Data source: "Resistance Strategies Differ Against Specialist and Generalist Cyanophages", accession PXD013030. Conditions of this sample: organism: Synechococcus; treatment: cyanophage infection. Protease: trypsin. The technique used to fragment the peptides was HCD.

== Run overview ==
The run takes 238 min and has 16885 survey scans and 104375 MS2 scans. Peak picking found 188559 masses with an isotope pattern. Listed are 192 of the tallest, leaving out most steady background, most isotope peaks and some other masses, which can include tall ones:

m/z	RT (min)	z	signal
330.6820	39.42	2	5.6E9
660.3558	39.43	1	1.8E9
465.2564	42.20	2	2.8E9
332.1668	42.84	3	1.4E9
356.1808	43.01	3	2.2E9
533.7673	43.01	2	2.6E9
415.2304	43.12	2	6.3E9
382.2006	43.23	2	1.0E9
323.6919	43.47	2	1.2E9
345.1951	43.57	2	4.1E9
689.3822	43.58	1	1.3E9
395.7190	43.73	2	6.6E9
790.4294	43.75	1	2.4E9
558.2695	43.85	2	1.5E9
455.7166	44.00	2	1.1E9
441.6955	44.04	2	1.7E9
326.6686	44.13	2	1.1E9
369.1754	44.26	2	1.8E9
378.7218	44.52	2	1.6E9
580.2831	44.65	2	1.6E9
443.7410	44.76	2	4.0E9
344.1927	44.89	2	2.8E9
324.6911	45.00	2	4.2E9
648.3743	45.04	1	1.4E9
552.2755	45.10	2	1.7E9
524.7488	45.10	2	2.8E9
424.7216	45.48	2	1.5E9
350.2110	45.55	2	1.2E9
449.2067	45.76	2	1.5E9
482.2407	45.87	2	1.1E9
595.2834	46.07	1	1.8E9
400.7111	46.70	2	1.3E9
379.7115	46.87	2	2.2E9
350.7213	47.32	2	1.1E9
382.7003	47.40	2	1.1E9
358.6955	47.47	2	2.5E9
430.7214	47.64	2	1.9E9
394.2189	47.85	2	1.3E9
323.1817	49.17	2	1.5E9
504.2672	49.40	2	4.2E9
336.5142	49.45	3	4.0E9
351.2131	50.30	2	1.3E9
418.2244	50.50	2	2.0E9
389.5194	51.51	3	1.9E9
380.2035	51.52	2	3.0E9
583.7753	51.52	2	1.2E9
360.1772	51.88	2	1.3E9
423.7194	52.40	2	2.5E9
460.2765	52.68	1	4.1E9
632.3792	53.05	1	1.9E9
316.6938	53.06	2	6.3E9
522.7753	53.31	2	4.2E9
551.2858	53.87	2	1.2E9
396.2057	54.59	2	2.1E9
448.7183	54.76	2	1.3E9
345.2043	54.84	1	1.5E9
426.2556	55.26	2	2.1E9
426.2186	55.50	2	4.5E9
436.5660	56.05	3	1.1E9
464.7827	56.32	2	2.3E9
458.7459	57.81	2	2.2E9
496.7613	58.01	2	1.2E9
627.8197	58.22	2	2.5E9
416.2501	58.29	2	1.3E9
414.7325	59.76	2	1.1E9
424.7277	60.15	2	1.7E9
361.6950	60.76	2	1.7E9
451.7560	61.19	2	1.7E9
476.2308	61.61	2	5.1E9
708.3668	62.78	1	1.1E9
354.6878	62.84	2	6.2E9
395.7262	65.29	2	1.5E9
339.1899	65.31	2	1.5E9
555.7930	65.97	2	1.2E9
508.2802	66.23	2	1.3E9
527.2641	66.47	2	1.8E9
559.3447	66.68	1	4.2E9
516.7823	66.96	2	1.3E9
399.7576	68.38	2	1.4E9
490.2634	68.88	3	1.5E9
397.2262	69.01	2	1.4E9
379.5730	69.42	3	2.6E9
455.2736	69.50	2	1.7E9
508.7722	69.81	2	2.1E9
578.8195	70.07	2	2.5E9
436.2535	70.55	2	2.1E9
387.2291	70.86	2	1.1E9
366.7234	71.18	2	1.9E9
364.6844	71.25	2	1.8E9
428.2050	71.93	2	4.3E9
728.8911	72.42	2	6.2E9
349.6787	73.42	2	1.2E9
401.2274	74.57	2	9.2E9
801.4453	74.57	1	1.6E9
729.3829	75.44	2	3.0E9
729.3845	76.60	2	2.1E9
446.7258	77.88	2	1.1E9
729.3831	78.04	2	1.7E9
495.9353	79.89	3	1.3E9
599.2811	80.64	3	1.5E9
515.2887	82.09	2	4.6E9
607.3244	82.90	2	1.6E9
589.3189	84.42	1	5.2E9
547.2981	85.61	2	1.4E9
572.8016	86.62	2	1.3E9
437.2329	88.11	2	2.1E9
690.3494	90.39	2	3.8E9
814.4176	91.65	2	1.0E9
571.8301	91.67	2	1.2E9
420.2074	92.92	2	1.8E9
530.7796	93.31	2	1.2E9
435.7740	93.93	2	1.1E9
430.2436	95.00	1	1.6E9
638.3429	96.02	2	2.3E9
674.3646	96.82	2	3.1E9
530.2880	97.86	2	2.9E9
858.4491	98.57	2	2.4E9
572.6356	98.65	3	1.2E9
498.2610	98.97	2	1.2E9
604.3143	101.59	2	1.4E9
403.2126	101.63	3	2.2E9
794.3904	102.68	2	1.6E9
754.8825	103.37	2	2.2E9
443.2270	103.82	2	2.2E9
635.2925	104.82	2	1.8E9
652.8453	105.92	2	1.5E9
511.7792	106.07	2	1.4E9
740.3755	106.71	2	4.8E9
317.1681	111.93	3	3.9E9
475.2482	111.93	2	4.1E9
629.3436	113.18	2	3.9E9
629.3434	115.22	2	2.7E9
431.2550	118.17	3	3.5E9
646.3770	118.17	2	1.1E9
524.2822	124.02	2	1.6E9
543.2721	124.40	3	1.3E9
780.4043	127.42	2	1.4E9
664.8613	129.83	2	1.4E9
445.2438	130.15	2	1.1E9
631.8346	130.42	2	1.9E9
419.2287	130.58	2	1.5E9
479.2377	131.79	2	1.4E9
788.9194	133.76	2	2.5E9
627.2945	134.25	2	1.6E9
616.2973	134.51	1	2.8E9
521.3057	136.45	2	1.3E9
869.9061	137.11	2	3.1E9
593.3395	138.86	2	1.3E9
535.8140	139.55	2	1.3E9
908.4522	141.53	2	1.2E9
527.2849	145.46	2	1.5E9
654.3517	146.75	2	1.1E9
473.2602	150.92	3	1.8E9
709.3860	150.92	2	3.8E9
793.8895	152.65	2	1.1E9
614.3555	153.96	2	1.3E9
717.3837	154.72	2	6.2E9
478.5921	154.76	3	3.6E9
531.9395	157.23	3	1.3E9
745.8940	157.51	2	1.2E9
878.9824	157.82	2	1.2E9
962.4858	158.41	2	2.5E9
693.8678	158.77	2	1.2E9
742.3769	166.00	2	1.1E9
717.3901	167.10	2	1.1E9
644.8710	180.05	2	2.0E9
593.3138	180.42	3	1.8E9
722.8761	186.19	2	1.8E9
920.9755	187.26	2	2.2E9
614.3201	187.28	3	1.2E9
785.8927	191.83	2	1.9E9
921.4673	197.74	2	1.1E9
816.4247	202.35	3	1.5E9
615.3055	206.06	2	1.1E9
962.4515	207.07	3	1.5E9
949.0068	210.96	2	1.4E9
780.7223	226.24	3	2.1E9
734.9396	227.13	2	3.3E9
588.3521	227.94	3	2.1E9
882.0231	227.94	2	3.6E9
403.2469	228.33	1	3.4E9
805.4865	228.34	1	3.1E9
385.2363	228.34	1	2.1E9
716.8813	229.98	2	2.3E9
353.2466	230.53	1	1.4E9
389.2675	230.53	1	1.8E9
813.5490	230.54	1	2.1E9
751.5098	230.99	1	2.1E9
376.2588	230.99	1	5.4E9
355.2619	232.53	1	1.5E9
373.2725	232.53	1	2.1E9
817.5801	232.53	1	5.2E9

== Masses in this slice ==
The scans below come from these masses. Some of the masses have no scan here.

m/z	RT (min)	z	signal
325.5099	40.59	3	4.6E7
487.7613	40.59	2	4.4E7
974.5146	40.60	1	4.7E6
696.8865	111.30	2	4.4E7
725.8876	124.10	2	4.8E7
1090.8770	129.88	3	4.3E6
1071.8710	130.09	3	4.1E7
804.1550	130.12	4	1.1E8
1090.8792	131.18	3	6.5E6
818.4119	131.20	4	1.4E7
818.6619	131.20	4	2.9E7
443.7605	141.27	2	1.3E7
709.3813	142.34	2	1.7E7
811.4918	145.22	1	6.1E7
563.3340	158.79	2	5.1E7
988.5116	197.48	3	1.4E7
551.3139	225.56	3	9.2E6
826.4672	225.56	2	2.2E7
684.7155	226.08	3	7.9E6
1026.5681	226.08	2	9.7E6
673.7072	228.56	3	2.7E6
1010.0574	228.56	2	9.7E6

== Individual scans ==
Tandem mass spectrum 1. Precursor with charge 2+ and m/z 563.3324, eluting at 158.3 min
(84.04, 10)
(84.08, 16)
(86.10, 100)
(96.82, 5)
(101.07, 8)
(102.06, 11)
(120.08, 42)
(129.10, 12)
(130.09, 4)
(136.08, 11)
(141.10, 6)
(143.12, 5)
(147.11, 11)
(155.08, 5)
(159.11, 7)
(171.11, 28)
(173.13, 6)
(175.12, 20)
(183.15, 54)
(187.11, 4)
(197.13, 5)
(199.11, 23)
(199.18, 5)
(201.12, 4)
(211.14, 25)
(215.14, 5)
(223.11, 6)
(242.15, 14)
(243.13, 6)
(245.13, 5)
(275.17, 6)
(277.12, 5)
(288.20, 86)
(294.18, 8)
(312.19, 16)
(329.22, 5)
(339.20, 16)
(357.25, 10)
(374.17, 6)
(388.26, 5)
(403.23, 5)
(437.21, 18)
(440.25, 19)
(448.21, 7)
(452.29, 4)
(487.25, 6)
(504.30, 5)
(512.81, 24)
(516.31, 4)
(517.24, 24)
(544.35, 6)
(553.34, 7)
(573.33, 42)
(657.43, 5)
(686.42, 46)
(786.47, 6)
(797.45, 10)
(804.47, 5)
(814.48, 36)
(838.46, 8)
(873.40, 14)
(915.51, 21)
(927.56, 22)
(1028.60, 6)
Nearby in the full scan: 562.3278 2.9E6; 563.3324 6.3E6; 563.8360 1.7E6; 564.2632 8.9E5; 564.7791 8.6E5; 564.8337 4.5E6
Ions assigned: 175.12 y1, 288.20 y2, 403.23 y3, 516.31 y4, 573.33 y5, 686.42 y6, 814.48 y7, 927.56 y8, 512.81 y9++, 199.11 b2, 312.19 b3, 440.25 b4, 553.34 b5, 838.46 b8, 797.45 y7-NH3, 504.30 y9-NH3++, 294.18 b3-H2O, 171.11 a2, 183.15 int(PL-CO), 211.14 int(PL), 242.15 int(LQ), 339.20 int(PLQ), 452.29 int(PLQL), 84.04 Imm-Q-NH3, 86.10 Imm-L/I, 101.07 Imm-Q
Proposed peptide: TPLQLGLDLR
How sure: firm

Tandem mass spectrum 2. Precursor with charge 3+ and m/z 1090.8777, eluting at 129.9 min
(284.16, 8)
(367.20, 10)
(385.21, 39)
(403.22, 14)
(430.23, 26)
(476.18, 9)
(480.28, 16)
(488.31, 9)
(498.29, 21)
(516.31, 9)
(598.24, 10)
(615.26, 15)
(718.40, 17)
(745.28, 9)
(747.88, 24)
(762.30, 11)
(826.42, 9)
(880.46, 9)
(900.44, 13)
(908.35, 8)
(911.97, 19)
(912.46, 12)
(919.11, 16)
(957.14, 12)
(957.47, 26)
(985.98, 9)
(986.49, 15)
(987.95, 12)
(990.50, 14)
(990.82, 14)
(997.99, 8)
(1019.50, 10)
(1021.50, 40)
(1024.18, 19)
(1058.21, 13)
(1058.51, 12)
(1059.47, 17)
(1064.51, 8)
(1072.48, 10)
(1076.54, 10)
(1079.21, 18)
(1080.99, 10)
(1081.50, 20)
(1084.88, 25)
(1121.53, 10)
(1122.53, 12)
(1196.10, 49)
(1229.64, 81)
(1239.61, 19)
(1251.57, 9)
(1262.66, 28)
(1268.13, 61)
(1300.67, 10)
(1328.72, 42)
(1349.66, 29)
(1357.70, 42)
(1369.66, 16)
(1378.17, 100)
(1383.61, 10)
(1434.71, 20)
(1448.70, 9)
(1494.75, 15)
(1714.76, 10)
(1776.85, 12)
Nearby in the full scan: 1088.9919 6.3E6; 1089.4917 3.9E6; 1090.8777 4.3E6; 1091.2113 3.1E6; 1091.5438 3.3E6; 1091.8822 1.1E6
Ions assigned: 1019.50 y9, 1229.64 y11, 1300.67 y12, 1357.70 y13, 1494.75 y14, 747.88 y14++, 911.97 y18++, 997.99 y20++, 1196.10 y23++, 1239.61 y24++, 1268.13 y25++, 1349.66 y26++, 1378.17 y27++, 1434.71 y28++, 990.50 y29+++, 1024.18 y30+++, 403.22 b4, 516.31 b5, 1448.70 b14, 957.47 b19++, 985.98 b20++, 1021.50 b21++, 1369.66 y27-NH3++, 284.16 b3-H2O, 385.21 b4-H2O, 498.29 b5-H2O, 1084.88 precursor-H2O+++, 986.49 b20++ isotope
Proposed peptide: VTTTIGYGSPNK[+57.0215]GDTAGVHGAPLGEDETVLTR
How sure: speculative
Runners-up: VTTTIGYGSPNKGD[+57.0215]TAGVHGAPLGEDETVLTR [speculative]

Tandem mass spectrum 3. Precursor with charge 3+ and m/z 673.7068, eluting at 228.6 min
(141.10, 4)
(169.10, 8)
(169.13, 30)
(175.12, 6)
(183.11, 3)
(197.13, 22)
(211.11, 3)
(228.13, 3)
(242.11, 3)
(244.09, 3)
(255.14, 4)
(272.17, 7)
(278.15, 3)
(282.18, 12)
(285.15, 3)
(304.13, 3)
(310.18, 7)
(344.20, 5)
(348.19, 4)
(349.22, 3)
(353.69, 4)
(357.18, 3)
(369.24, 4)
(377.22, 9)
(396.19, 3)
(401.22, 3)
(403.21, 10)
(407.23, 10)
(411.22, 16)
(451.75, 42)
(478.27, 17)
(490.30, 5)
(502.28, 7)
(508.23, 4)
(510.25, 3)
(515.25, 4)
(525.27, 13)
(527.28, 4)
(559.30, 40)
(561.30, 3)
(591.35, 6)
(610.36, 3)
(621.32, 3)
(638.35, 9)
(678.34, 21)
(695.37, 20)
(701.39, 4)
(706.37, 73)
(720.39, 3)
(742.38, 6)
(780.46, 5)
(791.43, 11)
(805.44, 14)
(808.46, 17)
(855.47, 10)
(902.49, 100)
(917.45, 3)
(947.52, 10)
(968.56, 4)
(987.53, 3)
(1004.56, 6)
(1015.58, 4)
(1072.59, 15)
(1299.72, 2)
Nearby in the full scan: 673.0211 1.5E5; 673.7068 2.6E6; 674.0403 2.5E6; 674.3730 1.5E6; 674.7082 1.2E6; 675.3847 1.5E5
Ions assigned: 175.12 y1, 272.17 y2, 403.21 y3, 502.28 y4, 559.30 y5, 706.37 y6, 353.69 y6++, 805.44 y7, 902.49 y8, 451.75 y8++, 1015.58 y9, 1072.59 y10, 1299.72 y12, 855.47 y16++, 211.11 b2, 310.18 b3, 407.23 b4, 478.27 b5, 591.35 b6, 720.39 b7, 947.52 b9, 255.14 y2-NH3, 183.11 a2, 282.18 a3, 141.10 int(PA-CO), 169.10 int(PA), 169.13 int(VP-CO), 197.13 int(VP), 228.13 int(NL), 244.09 int(EN), 285.15 int(NLG), 344.20 int(PVF), 357.18 int(LEN), 401.22 int(PVFG), 411.22 int(PALE), 525.27 int(PALEN), 638.35 int(PALENL)
Proposed peptide: [-17.0265]-QVVPALENLGLPVFGVMPR
How sure: firm

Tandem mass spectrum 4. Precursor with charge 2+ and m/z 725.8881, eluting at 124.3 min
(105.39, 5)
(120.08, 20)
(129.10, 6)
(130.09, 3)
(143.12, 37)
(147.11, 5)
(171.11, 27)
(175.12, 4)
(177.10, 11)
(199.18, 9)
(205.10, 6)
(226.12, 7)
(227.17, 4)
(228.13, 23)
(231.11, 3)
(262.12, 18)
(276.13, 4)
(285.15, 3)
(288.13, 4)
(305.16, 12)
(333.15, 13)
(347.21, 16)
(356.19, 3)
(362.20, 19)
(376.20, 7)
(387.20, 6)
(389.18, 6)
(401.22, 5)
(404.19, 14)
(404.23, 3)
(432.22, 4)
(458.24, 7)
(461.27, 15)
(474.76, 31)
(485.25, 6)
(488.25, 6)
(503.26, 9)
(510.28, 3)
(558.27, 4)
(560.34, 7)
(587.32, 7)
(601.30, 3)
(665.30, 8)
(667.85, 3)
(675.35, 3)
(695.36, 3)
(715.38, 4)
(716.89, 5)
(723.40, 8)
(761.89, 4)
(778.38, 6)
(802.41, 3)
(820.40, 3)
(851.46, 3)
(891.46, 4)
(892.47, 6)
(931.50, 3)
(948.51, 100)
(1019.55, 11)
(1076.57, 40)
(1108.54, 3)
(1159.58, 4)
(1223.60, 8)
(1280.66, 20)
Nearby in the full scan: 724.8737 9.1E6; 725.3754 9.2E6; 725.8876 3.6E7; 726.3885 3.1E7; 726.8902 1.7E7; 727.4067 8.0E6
Ions assigned: no assignments
Proposed peptide: unidentified

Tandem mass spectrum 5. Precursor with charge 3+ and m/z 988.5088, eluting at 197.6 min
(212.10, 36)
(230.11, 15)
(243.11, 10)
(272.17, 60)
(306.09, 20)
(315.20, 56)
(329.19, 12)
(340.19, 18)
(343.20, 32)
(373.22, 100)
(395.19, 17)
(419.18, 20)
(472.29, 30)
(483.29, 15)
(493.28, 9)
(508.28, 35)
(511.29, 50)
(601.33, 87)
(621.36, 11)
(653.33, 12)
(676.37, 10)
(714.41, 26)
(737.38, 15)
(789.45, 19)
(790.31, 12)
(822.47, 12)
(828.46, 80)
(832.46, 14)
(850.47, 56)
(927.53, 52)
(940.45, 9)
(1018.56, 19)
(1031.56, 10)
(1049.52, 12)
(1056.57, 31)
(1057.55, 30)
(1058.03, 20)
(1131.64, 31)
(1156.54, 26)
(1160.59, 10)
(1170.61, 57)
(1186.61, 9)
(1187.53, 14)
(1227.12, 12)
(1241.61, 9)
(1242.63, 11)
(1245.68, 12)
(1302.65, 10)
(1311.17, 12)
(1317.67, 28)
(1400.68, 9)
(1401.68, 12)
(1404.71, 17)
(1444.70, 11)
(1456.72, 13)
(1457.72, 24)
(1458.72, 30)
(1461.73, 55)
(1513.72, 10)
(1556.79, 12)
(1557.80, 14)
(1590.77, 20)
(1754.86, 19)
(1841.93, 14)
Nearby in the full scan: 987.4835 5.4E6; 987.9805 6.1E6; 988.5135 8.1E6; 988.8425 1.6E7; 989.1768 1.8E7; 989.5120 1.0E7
Ions assigned: 272.17 y2, 373.22 y3, 472.29 y4, 601.33 y5, 714.41 y6, 828.46 y7, 927.53 y8, 1056.57 y9, 1170.61 y10, 1317.67 y11, 1404.71 y12, 1461.73 y13, 1590.77 y14, 1227.12 y22++, 1311.17 y24++, 230.11 b3, 343.20 b4, 511.29 b6, 737.38 b8, 850.47 b9, 1018.56 b11, 1131.64 b12, 1245.68 b13, 1444.70 y13-NH3, 1302.65 y24-NH3++, 212.10 b3-H2O, 493.28 b6-H2O, 832.46 b9-H2O, 315.20 a4, 483.29 a6, 822.47 a9, 243.11 int(NQ), 340.19 int(PEL), 395.19 int(PAPE), 508.28 int(PAPEL), 621.36 int(PELPAI), 653.33 int(PAINQE)
Proposed peptide: ATGLPAPELPAINQEGSFNEVNIEVTPR
How sure: firm

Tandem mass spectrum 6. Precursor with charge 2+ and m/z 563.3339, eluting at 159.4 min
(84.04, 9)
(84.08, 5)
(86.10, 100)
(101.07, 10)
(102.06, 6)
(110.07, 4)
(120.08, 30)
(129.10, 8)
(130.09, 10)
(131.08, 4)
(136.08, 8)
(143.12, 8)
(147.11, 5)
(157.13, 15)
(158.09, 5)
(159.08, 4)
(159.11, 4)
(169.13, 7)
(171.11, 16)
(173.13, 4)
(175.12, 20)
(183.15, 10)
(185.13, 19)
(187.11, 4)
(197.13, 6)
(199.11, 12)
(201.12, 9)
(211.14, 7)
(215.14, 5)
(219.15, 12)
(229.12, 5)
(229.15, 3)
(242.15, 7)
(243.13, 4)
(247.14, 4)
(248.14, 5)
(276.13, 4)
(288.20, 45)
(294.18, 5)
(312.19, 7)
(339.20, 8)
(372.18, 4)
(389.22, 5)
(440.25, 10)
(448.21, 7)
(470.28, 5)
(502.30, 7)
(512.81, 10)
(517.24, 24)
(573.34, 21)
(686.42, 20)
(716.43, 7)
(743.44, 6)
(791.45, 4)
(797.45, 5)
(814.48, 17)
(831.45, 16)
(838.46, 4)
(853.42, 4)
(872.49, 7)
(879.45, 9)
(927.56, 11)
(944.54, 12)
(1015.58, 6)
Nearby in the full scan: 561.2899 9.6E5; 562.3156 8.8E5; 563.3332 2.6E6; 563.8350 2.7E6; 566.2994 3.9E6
The same precursor as scan 1. Shared peaks include that scan's b8, y1, y2, y5, y6, y7, y8 and y9++.
Ions assigned: 175.12 y1, 288.20 y2, 573.34 y5, 686.42 y6, 814.48 y7, 927.56 y8, 512.81 y9++, 199.11 b2, 312.19 b3, 440.25 b4, 838.46 b8, 158.09 y1-NH3, 797.45 y7-NH3, 294.18 b3-H2O, 171.11 a2, 183.15 int(PL-CO), 201.12 int(LD-CO), 211.14 int(PL), 229.12 int(LD), 242.15 int(LQ), 339.20 int(PLQ), 84.04 Imm-Q-NH3, 86.10 Imm-L/I, 101.07 Imm-Q
Proposed peptide: TPLQLGLDLR
How sure: firm

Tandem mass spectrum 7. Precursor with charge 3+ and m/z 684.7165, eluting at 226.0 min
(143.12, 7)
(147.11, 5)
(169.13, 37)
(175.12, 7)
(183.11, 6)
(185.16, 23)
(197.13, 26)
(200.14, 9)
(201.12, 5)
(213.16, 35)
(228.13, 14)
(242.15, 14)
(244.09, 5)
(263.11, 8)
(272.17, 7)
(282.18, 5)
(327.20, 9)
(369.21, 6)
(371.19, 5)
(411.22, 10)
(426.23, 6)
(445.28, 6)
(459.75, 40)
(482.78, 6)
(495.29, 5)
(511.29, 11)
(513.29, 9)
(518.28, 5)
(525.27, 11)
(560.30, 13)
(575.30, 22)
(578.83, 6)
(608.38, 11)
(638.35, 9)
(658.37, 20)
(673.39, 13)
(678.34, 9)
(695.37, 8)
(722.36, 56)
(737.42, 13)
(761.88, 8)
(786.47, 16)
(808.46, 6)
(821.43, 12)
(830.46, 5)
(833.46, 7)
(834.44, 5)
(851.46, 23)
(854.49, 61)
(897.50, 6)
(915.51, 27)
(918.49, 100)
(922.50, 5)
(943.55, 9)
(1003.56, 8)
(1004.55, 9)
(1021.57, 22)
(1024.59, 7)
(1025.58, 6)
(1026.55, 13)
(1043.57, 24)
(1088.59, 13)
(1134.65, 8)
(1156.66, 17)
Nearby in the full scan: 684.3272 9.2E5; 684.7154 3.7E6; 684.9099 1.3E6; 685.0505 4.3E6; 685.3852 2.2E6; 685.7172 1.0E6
Ions assigned: 175.12 y1, 272.17 y2, 518.28 y4, 575.30 y5, 722.36 y6, 821.43 y7, 411.22 y7++, 918.49 y8, 459.75 y8++, 1088.59 y10, 658.37 y12++, 228.13 b2, 327.20 b3, 495.29 b5, 608.38 b6, 737.42 b7, 851.46 b8, 1021.57 b10, 1134.65 b11, 854.49 y8-CH4SO, 1024.59 y10-CH4SO, 833.46 b8-H2O, 834.44 b8-NH3, 1003.56 b10-H2O, 1004.55 b10-NH3, 200.14 a2, 169.13 int(VP-CO), 197.13 int(VP), 244.09 int(EN), 282.18 int(PAL), 525.27 int(PALEN), 638.35 int(PALENL)
Proposed peptide: QVVPALENLGLPVFGVM[+15.9949]PR
How sure: firm

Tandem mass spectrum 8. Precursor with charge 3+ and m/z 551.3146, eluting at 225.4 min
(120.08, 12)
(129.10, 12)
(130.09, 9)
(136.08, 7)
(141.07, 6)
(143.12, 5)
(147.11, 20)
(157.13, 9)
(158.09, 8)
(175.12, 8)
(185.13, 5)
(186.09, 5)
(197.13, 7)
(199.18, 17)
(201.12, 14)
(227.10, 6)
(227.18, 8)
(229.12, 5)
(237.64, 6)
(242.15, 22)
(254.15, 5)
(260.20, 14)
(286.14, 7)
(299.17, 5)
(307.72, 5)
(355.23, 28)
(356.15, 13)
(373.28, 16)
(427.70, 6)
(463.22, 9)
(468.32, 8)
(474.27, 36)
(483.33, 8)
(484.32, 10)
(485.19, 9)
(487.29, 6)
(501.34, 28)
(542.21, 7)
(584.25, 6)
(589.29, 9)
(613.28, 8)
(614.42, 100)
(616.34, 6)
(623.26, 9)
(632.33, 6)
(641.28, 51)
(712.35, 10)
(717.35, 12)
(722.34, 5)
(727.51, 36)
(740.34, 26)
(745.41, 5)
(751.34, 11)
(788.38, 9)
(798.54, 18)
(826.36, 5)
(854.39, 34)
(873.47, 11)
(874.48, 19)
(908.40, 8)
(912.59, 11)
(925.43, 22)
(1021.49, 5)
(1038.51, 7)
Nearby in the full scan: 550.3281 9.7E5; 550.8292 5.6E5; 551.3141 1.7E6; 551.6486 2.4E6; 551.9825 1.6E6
Ions assigned: 147.11 y1, 260.20 y2, 373.28 y3, 501.34 y4, 614.42 y5, 307.72 y5++, 727.51 y6, 798.54 y7, 912.59 y8, 197.13 b2, 584.25 b5, 641.28 b6, 740.34 b7, 854.39 b8, 925.43 b9, 1038.51 b10, 129.10 y1-H2O, 130.09 y1-NH3, 483.33 y4-H2O, 484.32 y4-NH3, 623.26 b6-H2O, 722.34 b7-H2O, 908.40 b9-NH3, 1021.49 b10-NH3, 613.28 a6, 712.35 a7, 157.13 int(AL-CO), 158.09 int(NA-CO), 185.13 int(AL), 186.09 int(NA), 199.18 int(LI-CO), 227.10 int(PE), 227.18 int(LI), 242.15 int(IQ), 286.14 int(EGV), 299.17 int(NAL), 355.23 int(LIQ), 356.15 int(PEE), 468.32 int(LIQL), 485.19 int(PEEE), 542.21 int(PEEEG)
Proposed peptide: VPEEEGVNALIQLIK
How sure: good
Runners-up: PVEEEGVNALIQLIK [speculative]

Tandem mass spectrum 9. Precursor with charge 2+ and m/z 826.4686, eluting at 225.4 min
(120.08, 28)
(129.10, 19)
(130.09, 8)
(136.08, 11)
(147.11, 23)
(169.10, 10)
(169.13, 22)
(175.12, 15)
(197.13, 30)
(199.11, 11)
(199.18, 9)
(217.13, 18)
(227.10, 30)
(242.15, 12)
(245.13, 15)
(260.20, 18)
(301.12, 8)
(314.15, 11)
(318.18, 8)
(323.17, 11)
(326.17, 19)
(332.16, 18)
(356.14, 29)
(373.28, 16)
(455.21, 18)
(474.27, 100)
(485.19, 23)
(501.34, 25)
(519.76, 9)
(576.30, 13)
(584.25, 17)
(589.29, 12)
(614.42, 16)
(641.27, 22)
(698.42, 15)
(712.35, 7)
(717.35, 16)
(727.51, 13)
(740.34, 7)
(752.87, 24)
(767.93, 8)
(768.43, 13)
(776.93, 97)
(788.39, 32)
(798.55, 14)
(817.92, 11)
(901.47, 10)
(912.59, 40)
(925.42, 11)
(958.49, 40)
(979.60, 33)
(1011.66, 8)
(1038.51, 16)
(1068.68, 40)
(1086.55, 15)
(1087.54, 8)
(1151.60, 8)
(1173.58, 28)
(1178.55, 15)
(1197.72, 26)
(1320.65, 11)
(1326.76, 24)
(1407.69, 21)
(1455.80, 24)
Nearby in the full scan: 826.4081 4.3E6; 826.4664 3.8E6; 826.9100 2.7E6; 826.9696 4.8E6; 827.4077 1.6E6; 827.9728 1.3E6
The same neutral mass as scan 8, in a different charge state and at about the same time. Shared peaks include that scan's y1, y2, y3, y4, y5, y6, y7 and y8.
Ions assigned: 147.11 y1, 260.20 y2, 373.28 y3, 501.34 y4, 614.42 y5, 727.51 y6, 798.55 y7, 912.59 y8, 1011.66 y9, 1068.68 y10, 1197.72 y11, 1326.76 y12, 1455.80 y13, 776.93 y14++, 197.13 b2, 326.17 b3, 455.21 b4, 584.25 b5, 641.27 b6, 740.34 b7, 925.42 b9, 1038.51 b10, 1151.60 b11, 129.10 y1-H2O, 130.09 y1-NH3, 767.93 y14-H2O++, 768.43 y14-NH3++, 169.13 a2, 712.35 a7, 199.11 int(PE-CO), 227.10 int(PE), 242.15 int(IQ), 356.14 int(PEE), 485.19 int(PEEE)
Proposed peptide: VPEEEGVNALIQLIK
How sure: firm
Likely co-fragmented peptide: FPSFSQGLAQDPTTR (2+), giving 175.12 y1, 245.13 b2, 332.16 b3, 474.27 y4, 589.29 y5, 717.35 y6, 788.39 y7, 901.47 y8, 958.49 y9, 1086.55 y10, 1173.58 y11, 1178.55 b11, 1320.65 y12, 1407.69 y13

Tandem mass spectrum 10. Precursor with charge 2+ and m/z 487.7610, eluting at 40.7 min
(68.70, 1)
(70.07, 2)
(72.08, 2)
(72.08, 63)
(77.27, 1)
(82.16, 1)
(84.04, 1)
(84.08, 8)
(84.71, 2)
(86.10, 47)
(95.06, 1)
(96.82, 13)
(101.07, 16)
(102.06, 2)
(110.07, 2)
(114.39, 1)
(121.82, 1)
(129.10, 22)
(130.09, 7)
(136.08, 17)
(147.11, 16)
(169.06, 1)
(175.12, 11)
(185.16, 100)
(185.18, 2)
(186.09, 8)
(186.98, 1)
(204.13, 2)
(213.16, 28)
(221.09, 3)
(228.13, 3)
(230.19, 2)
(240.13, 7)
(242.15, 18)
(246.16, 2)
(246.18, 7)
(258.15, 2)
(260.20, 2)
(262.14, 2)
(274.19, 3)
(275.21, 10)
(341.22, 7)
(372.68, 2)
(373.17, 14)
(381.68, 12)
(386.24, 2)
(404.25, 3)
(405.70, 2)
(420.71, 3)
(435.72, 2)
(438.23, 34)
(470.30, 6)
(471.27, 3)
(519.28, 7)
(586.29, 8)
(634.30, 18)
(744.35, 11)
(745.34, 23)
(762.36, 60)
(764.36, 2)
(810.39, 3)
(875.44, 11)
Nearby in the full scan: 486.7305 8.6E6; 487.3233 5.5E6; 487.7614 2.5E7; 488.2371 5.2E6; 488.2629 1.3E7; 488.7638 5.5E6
Ions assigned: 147.11 y1, 275.21 y2, 404.25 y3, 519.28 y4, 634.30 y5, 762.36 y6, 381.68 y6++, 875.44 y7, 438.23 y7++, 213.16 b2, 341.22 b3, 129.10 y1-H2O, 130.09 y1-NH3, 386.24 y3-H2O, 744.35 y6-H2O, 745.34 y6-NH3, 372.68 y6-H2O++, 373.17 y6-NH3++, 185.16 a2, 240.13 int(EK-H2O), 242.15 int(LQ), 258.15 int(EK), 72.08 Imm-V, 84.04 Imm-E-H2O, 84.08 Imm-K-NH3, 86.10 Imm-L/I, 101.07 Imm-Q, 102.06 Imm-E
Proposed peptide: VLQDDEKK
How sure: firm

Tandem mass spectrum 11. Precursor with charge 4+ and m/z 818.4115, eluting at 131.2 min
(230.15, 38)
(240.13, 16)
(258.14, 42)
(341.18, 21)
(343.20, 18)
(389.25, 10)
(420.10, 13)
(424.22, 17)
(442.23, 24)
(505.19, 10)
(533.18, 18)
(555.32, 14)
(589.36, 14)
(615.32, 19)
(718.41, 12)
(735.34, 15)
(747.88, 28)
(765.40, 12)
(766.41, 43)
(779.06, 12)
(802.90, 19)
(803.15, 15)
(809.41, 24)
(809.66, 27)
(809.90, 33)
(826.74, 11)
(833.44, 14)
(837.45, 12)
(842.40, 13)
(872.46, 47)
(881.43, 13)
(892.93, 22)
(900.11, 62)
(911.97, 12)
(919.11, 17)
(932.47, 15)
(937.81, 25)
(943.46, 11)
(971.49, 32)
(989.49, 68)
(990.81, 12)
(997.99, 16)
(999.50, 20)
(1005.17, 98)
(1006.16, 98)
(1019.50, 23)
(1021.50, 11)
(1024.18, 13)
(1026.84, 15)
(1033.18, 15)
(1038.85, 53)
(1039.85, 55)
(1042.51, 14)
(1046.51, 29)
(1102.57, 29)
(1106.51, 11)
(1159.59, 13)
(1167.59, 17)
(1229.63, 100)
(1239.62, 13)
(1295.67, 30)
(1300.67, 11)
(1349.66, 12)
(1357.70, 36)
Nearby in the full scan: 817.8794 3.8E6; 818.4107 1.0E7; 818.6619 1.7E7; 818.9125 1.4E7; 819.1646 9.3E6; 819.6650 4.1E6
Ions assigned: 389.25 y3, 589.36 y5, 718.41 y6, 833.44 y7, 1019.50 y9, 1229.63 y11, 615.32 y11++, 1300.67 y12, 1357.70 y13, 747.88 y14++, 911.97 y18++, 997.99 y20++, 1167.59 y23++, 1239.62 y25++, 826.74 y25+++, 1349.66 y27++, 900.11 y27+++, 937.81 y28+++, 971.49 y29+++, 1005.17 y30+++, 1038.85 y31+++, 258.14 b2, 1021.50 b21++, 989.49 y20-NH3++, 240.13 b2-H2O, 341.18 b3-H2O, 442.23 b4-H2O, 555.32 b5-H2O, 230.15 a2
Proposed peptide: [+57.0215]-VTTTIGYGSPNKGDTAGVHGAPLGEDETVLTR
How sure: fair

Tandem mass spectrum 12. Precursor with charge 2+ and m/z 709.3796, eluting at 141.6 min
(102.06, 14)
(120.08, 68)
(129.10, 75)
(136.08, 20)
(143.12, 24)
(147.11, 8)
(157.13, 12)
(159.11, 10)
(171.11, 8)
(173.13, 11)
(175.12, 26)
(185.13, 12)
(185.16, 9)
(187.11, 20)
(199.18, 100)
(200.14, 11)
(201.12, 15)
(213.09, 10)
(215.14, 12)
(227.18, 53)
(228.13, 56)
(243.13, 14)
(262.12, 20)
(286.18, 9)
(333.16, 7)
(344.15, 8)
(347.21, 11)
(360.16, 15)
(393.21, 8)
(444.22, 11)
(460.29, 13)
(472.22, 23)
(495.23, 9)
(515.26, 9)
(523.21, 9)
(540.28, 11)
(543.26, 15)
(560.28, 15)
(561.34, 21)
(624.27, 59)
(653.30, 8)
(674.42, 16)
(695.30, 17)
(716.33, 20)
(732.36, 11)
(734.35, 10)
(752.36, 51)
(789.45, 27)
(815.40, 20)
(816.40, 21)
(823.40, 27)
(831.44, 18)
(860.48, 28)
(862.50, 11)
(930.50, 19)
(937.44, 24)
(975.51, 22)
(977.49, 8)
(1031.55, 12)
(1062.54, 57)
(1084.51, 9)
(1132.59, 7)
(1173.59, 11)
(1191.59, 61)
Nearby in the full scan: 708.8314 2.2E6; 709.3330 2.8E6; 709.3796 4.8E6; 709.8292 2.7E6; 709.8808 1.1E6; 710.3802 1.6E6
Ions assigned: 175.12 y1, 460.29 y4, 674.42 y6, 789.45 y7, 860.48 y8, 975.51 y9, 1062.54 y10, 1191.59 y11, 227.18 b2, 199.18 a2, 286.18 int(TAL), 102.06 Imm-E
Proposed peptide: LLESDADLTTALR
How sure: firm

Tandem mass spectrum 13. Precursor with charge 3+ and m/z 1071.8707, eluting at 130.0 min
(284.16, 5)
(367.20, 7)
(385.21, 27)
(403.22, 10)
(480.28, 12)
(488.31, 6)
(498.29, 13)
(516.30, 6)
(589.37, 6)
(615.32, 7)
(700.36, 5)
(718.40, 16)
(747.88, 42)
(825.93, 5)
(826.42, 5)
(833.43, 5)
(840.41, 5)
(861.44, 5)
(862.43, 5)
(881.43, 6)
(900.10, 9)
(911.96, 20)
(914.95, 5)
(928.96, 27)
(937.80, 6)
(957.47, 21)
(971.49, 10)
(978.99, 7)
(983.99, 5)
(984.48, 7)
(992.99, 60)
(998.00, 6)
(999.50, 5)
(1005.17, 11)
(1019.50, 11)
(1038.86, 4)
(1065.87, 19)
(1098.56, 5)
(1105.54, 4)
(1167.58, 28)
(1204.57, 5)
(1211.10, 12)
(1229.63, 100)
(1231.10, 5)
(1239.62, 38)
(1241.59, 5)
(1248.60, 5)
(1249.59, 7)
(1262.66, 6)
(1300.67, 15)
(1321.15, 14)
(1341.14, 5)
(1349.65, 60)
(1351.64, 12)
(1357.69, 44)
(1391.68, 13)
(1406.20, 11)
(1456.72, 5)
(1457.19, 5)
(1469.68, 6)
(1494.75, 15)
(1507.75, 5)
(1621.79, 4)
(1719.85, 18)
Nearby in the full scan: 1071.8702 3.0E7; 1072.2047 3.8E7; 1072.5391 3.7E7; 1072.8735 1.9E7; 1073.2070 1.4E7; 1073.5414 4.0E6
Ions assigned: 589.37 y5, 718.40 y6, 833.43 y7, 1019.50 y9, 1229.63 y11, 615.32 y11++, 1300.67 y12, 1357.69 y13, 1494.75 y14, 747.88 y14++, 825.93 y16++, 861.44 y17++, 911.96 y18++, 998.00 y20++, 1167.58 y23++, 1211.10 y24++, 1239.62 y25++, 1321.15 y26++, 1349.65 y27++, 1406.20 y28++, 1456.72 y29++, 971.49 y29+++, 403.22 b4, 516.30 b5, 1391.68 b14, 1719.85 b18, 928.96 b19++, 957.47 b20++, 992.99 b21++, 1248.60 b26++, 1231.10 y25-NH3++, 1341.14 y27-NH3++, 284.16 b3-H2O, 385.21 b4-H2O, 498.29 b5-H2O, 862.43 b9-H2O, 983.99 b21-H2O++, 984.48 b21-NH3++, 488.31 a5, 1065.87 precursor-H2O+++
Proposed peptide: VTTTIGYGSPNKGDTAGVHGAPLGEDETVLTR
How sure: firm

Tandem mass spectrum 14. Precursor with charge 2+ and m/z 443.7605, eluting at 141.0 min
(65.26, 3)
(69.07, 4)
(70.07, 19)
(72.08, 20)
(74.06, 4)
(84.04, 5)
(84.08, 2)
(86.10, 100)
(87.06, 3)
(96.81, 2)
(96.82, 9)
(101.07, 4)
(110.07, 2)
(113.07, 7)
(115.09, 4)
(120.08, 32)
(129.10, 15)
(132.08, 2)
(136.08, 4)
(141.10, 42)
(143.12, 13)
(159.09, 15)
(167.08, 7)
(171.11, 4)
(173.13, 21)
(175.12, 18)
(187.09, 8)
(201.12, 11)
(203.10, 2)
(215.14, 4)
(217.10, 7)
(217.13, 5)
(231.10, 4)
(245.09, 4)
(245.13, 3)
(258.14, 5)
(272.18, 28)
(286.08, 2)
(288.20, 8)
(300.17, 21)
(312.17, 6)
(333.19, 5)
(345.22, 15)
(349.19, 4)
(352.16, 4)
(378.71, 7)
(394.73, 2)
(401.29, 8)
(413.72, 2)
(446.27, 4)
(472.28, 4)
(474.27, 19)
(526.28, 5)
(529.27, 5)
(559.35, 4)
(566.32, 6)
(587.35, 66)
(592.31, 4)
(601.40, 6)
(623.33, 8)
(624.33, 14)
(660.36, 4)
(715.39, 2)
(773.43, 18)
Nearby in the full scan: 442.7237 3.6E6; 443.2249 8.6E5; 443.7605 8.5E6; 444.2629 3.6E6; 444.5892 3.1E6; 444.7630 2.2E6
Ions assigned: 175.12 y1, 288.20 y2, 345.22 y3, 474.27 y4, 587.35 y5, 773.43 y6, 300.17 b2, 378.71 y6-NH3++, 272.18 a2, 143.12 int(GL-CO), 171.11 int(GL), 84.04 Imm-E-H2O, 86.10 Imm-L/I, 159.09 Imm-W
Proposed peptide: IWIEGLR
How sure: firm

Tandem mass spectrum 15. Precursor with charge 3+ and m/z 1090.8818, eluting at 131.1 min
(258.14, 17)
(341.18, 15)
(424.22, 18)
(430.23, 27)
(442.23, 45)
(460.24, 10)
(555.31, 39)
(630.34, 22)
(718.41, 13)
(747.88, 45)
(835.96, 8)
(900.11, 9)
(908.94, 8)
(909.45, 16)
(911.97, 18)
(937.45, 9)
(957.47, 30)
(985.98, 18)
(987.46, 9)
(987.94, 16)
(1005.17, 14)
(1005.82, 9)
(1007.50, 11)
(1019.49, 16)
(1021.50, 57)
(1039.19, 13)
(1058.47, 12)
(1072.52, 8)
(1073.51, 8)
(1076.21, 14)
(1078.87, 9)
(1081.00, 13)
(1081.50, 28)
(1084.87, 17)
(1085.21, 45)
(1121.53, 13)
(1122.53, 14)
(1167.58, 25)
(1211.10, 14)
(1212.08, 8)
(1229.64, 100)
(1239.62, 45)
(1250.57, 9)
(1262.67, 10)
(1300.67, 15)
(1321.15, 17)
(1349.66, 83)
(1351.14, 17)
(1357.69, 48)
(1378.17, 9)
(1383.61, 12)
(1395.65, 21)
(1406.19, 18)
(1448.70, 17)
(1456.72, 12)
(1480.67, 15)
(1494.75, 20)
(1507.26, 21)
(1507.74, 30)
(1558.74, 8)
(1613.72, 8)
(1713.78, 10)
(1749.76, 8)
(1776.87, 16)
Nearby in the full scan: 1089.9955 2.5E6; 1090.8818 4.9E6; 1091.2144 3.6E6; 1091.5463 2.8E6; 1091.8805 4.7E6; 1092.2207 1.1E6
Ions assigned: 718.41 y6, 1019.49 y9, 1229.64 y11, 1300.67 y12, 1357.69 y13, 1494.75 y14, 747.88 y14++, 911.97 y18++, 1167.58 y23++, 1211.10 y24++, 1239.62 y25++, 1321.15 y26++, 1349.66 y27++, 1406.19 y28++, 1456.72 y29++, 1507.26 y30++, 258.14 b2, 460.24 b4, 630.34 b6, 937.45 b9, 1448.70 b14, 1776.87 b18, 957.47 b19++, 985.98 b20++, 1021.50 b21++, 341.18 b3-H2O, 442.23 b4-H2O, 555.31 b5-H2O, 1084.87 precursor-H2O+++, 1085.21 precursor-NH3+++
Proposed peptide: [+57.0215]-VTTTIGYGSPNKGDTAGVHGAPLGEDETVLTR
How sure: speculative

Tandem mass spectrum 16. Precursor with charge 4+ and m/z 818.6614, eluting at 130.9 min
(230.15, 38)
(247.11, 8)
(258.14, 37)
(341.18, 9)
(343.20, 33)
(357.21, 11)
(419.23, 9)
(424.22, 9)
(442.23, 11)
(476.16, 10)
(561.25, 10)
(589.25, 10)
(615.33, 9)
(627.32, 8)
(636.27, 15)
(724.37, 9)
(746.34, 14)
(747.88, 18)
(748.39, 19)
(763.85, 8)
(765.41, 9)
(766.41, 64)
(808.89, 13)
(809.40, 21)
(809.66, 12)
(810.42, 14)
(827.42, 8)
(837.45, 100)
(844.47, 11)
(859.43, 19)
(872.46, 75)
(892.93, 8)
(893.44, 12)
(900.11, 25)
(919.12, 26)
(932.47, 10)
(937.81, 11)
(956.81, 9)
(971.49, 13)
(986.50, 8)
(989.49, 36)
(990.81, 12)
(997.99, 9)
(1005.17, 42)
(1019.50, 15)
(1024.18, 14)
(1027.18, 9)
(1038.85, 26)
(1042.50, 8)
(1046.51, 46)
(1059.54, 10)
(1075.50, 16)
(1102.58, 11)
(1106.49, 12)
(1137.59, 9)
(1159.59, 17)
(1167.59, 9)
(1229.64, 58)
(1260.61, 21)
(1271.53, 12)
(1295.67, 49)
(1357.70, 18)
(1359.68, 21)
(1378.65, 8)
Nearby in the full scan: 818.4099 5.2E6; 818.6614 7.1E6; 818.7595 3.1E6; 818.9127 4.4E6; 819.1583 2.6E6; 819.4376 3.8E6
Ions assigned: no assignments
Proposed peptide: unknown

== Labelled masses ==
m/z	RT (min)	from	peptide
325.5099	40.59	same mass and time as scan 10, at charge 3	VLQDDEKK
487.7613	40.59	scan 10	VLQDDEKK
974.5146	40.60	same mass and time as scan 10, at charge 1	VLQDDEKK
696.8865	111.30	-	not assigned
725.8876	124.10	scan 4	not assigned
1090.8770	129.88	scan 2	VTTTIGYGSPNK[+57.0215]GDTAGVHGAPLGEDETVLTR (only a guess)
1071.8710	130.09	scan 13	VTTTIGYGSPNKGDTAGVHGAPLGEDETVLTR
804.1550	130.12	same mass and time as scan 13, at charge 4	VTTTIGYGSPNKGDTAGVHGAPLGEDETVLTR
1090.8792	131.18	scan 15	[+57.0215]-VTTTIGYGSPNKGDTAGVHGAPLGEDETVLTR (only a guess)
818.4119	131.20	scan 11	[+57.0215]-VTTTIGYGSPNKGDTAGVHGAPLGEDETVLTR (uncertain)
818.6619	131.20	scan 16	not assigned
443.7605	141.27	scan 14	IWIEGLR
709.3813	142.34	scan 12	LLESDADLTTALR
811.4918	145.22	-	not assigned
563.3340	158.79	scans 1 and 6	TPLQLGLDLR
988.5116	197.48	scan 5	ATGLPAPELPAINQEGSFNEVNIEVTPR
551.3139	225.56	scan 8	VPEEEGVNALIQLIK
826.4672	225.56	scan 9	VPEEEGVNALIQLIK
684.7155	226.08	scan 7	QVVPALENLGLPVFGVM[+15.9949]PR
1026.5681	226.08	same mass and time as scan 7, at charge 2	QVVPALENLGLPVFGVM[+15.9949]PR
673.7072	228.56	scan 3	[-17.0265]-QVVPALENLGLPVFGVMPR
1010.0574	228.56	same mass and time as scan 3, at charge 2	[-17.0265]-QVVPALENLGLPVFGVMPR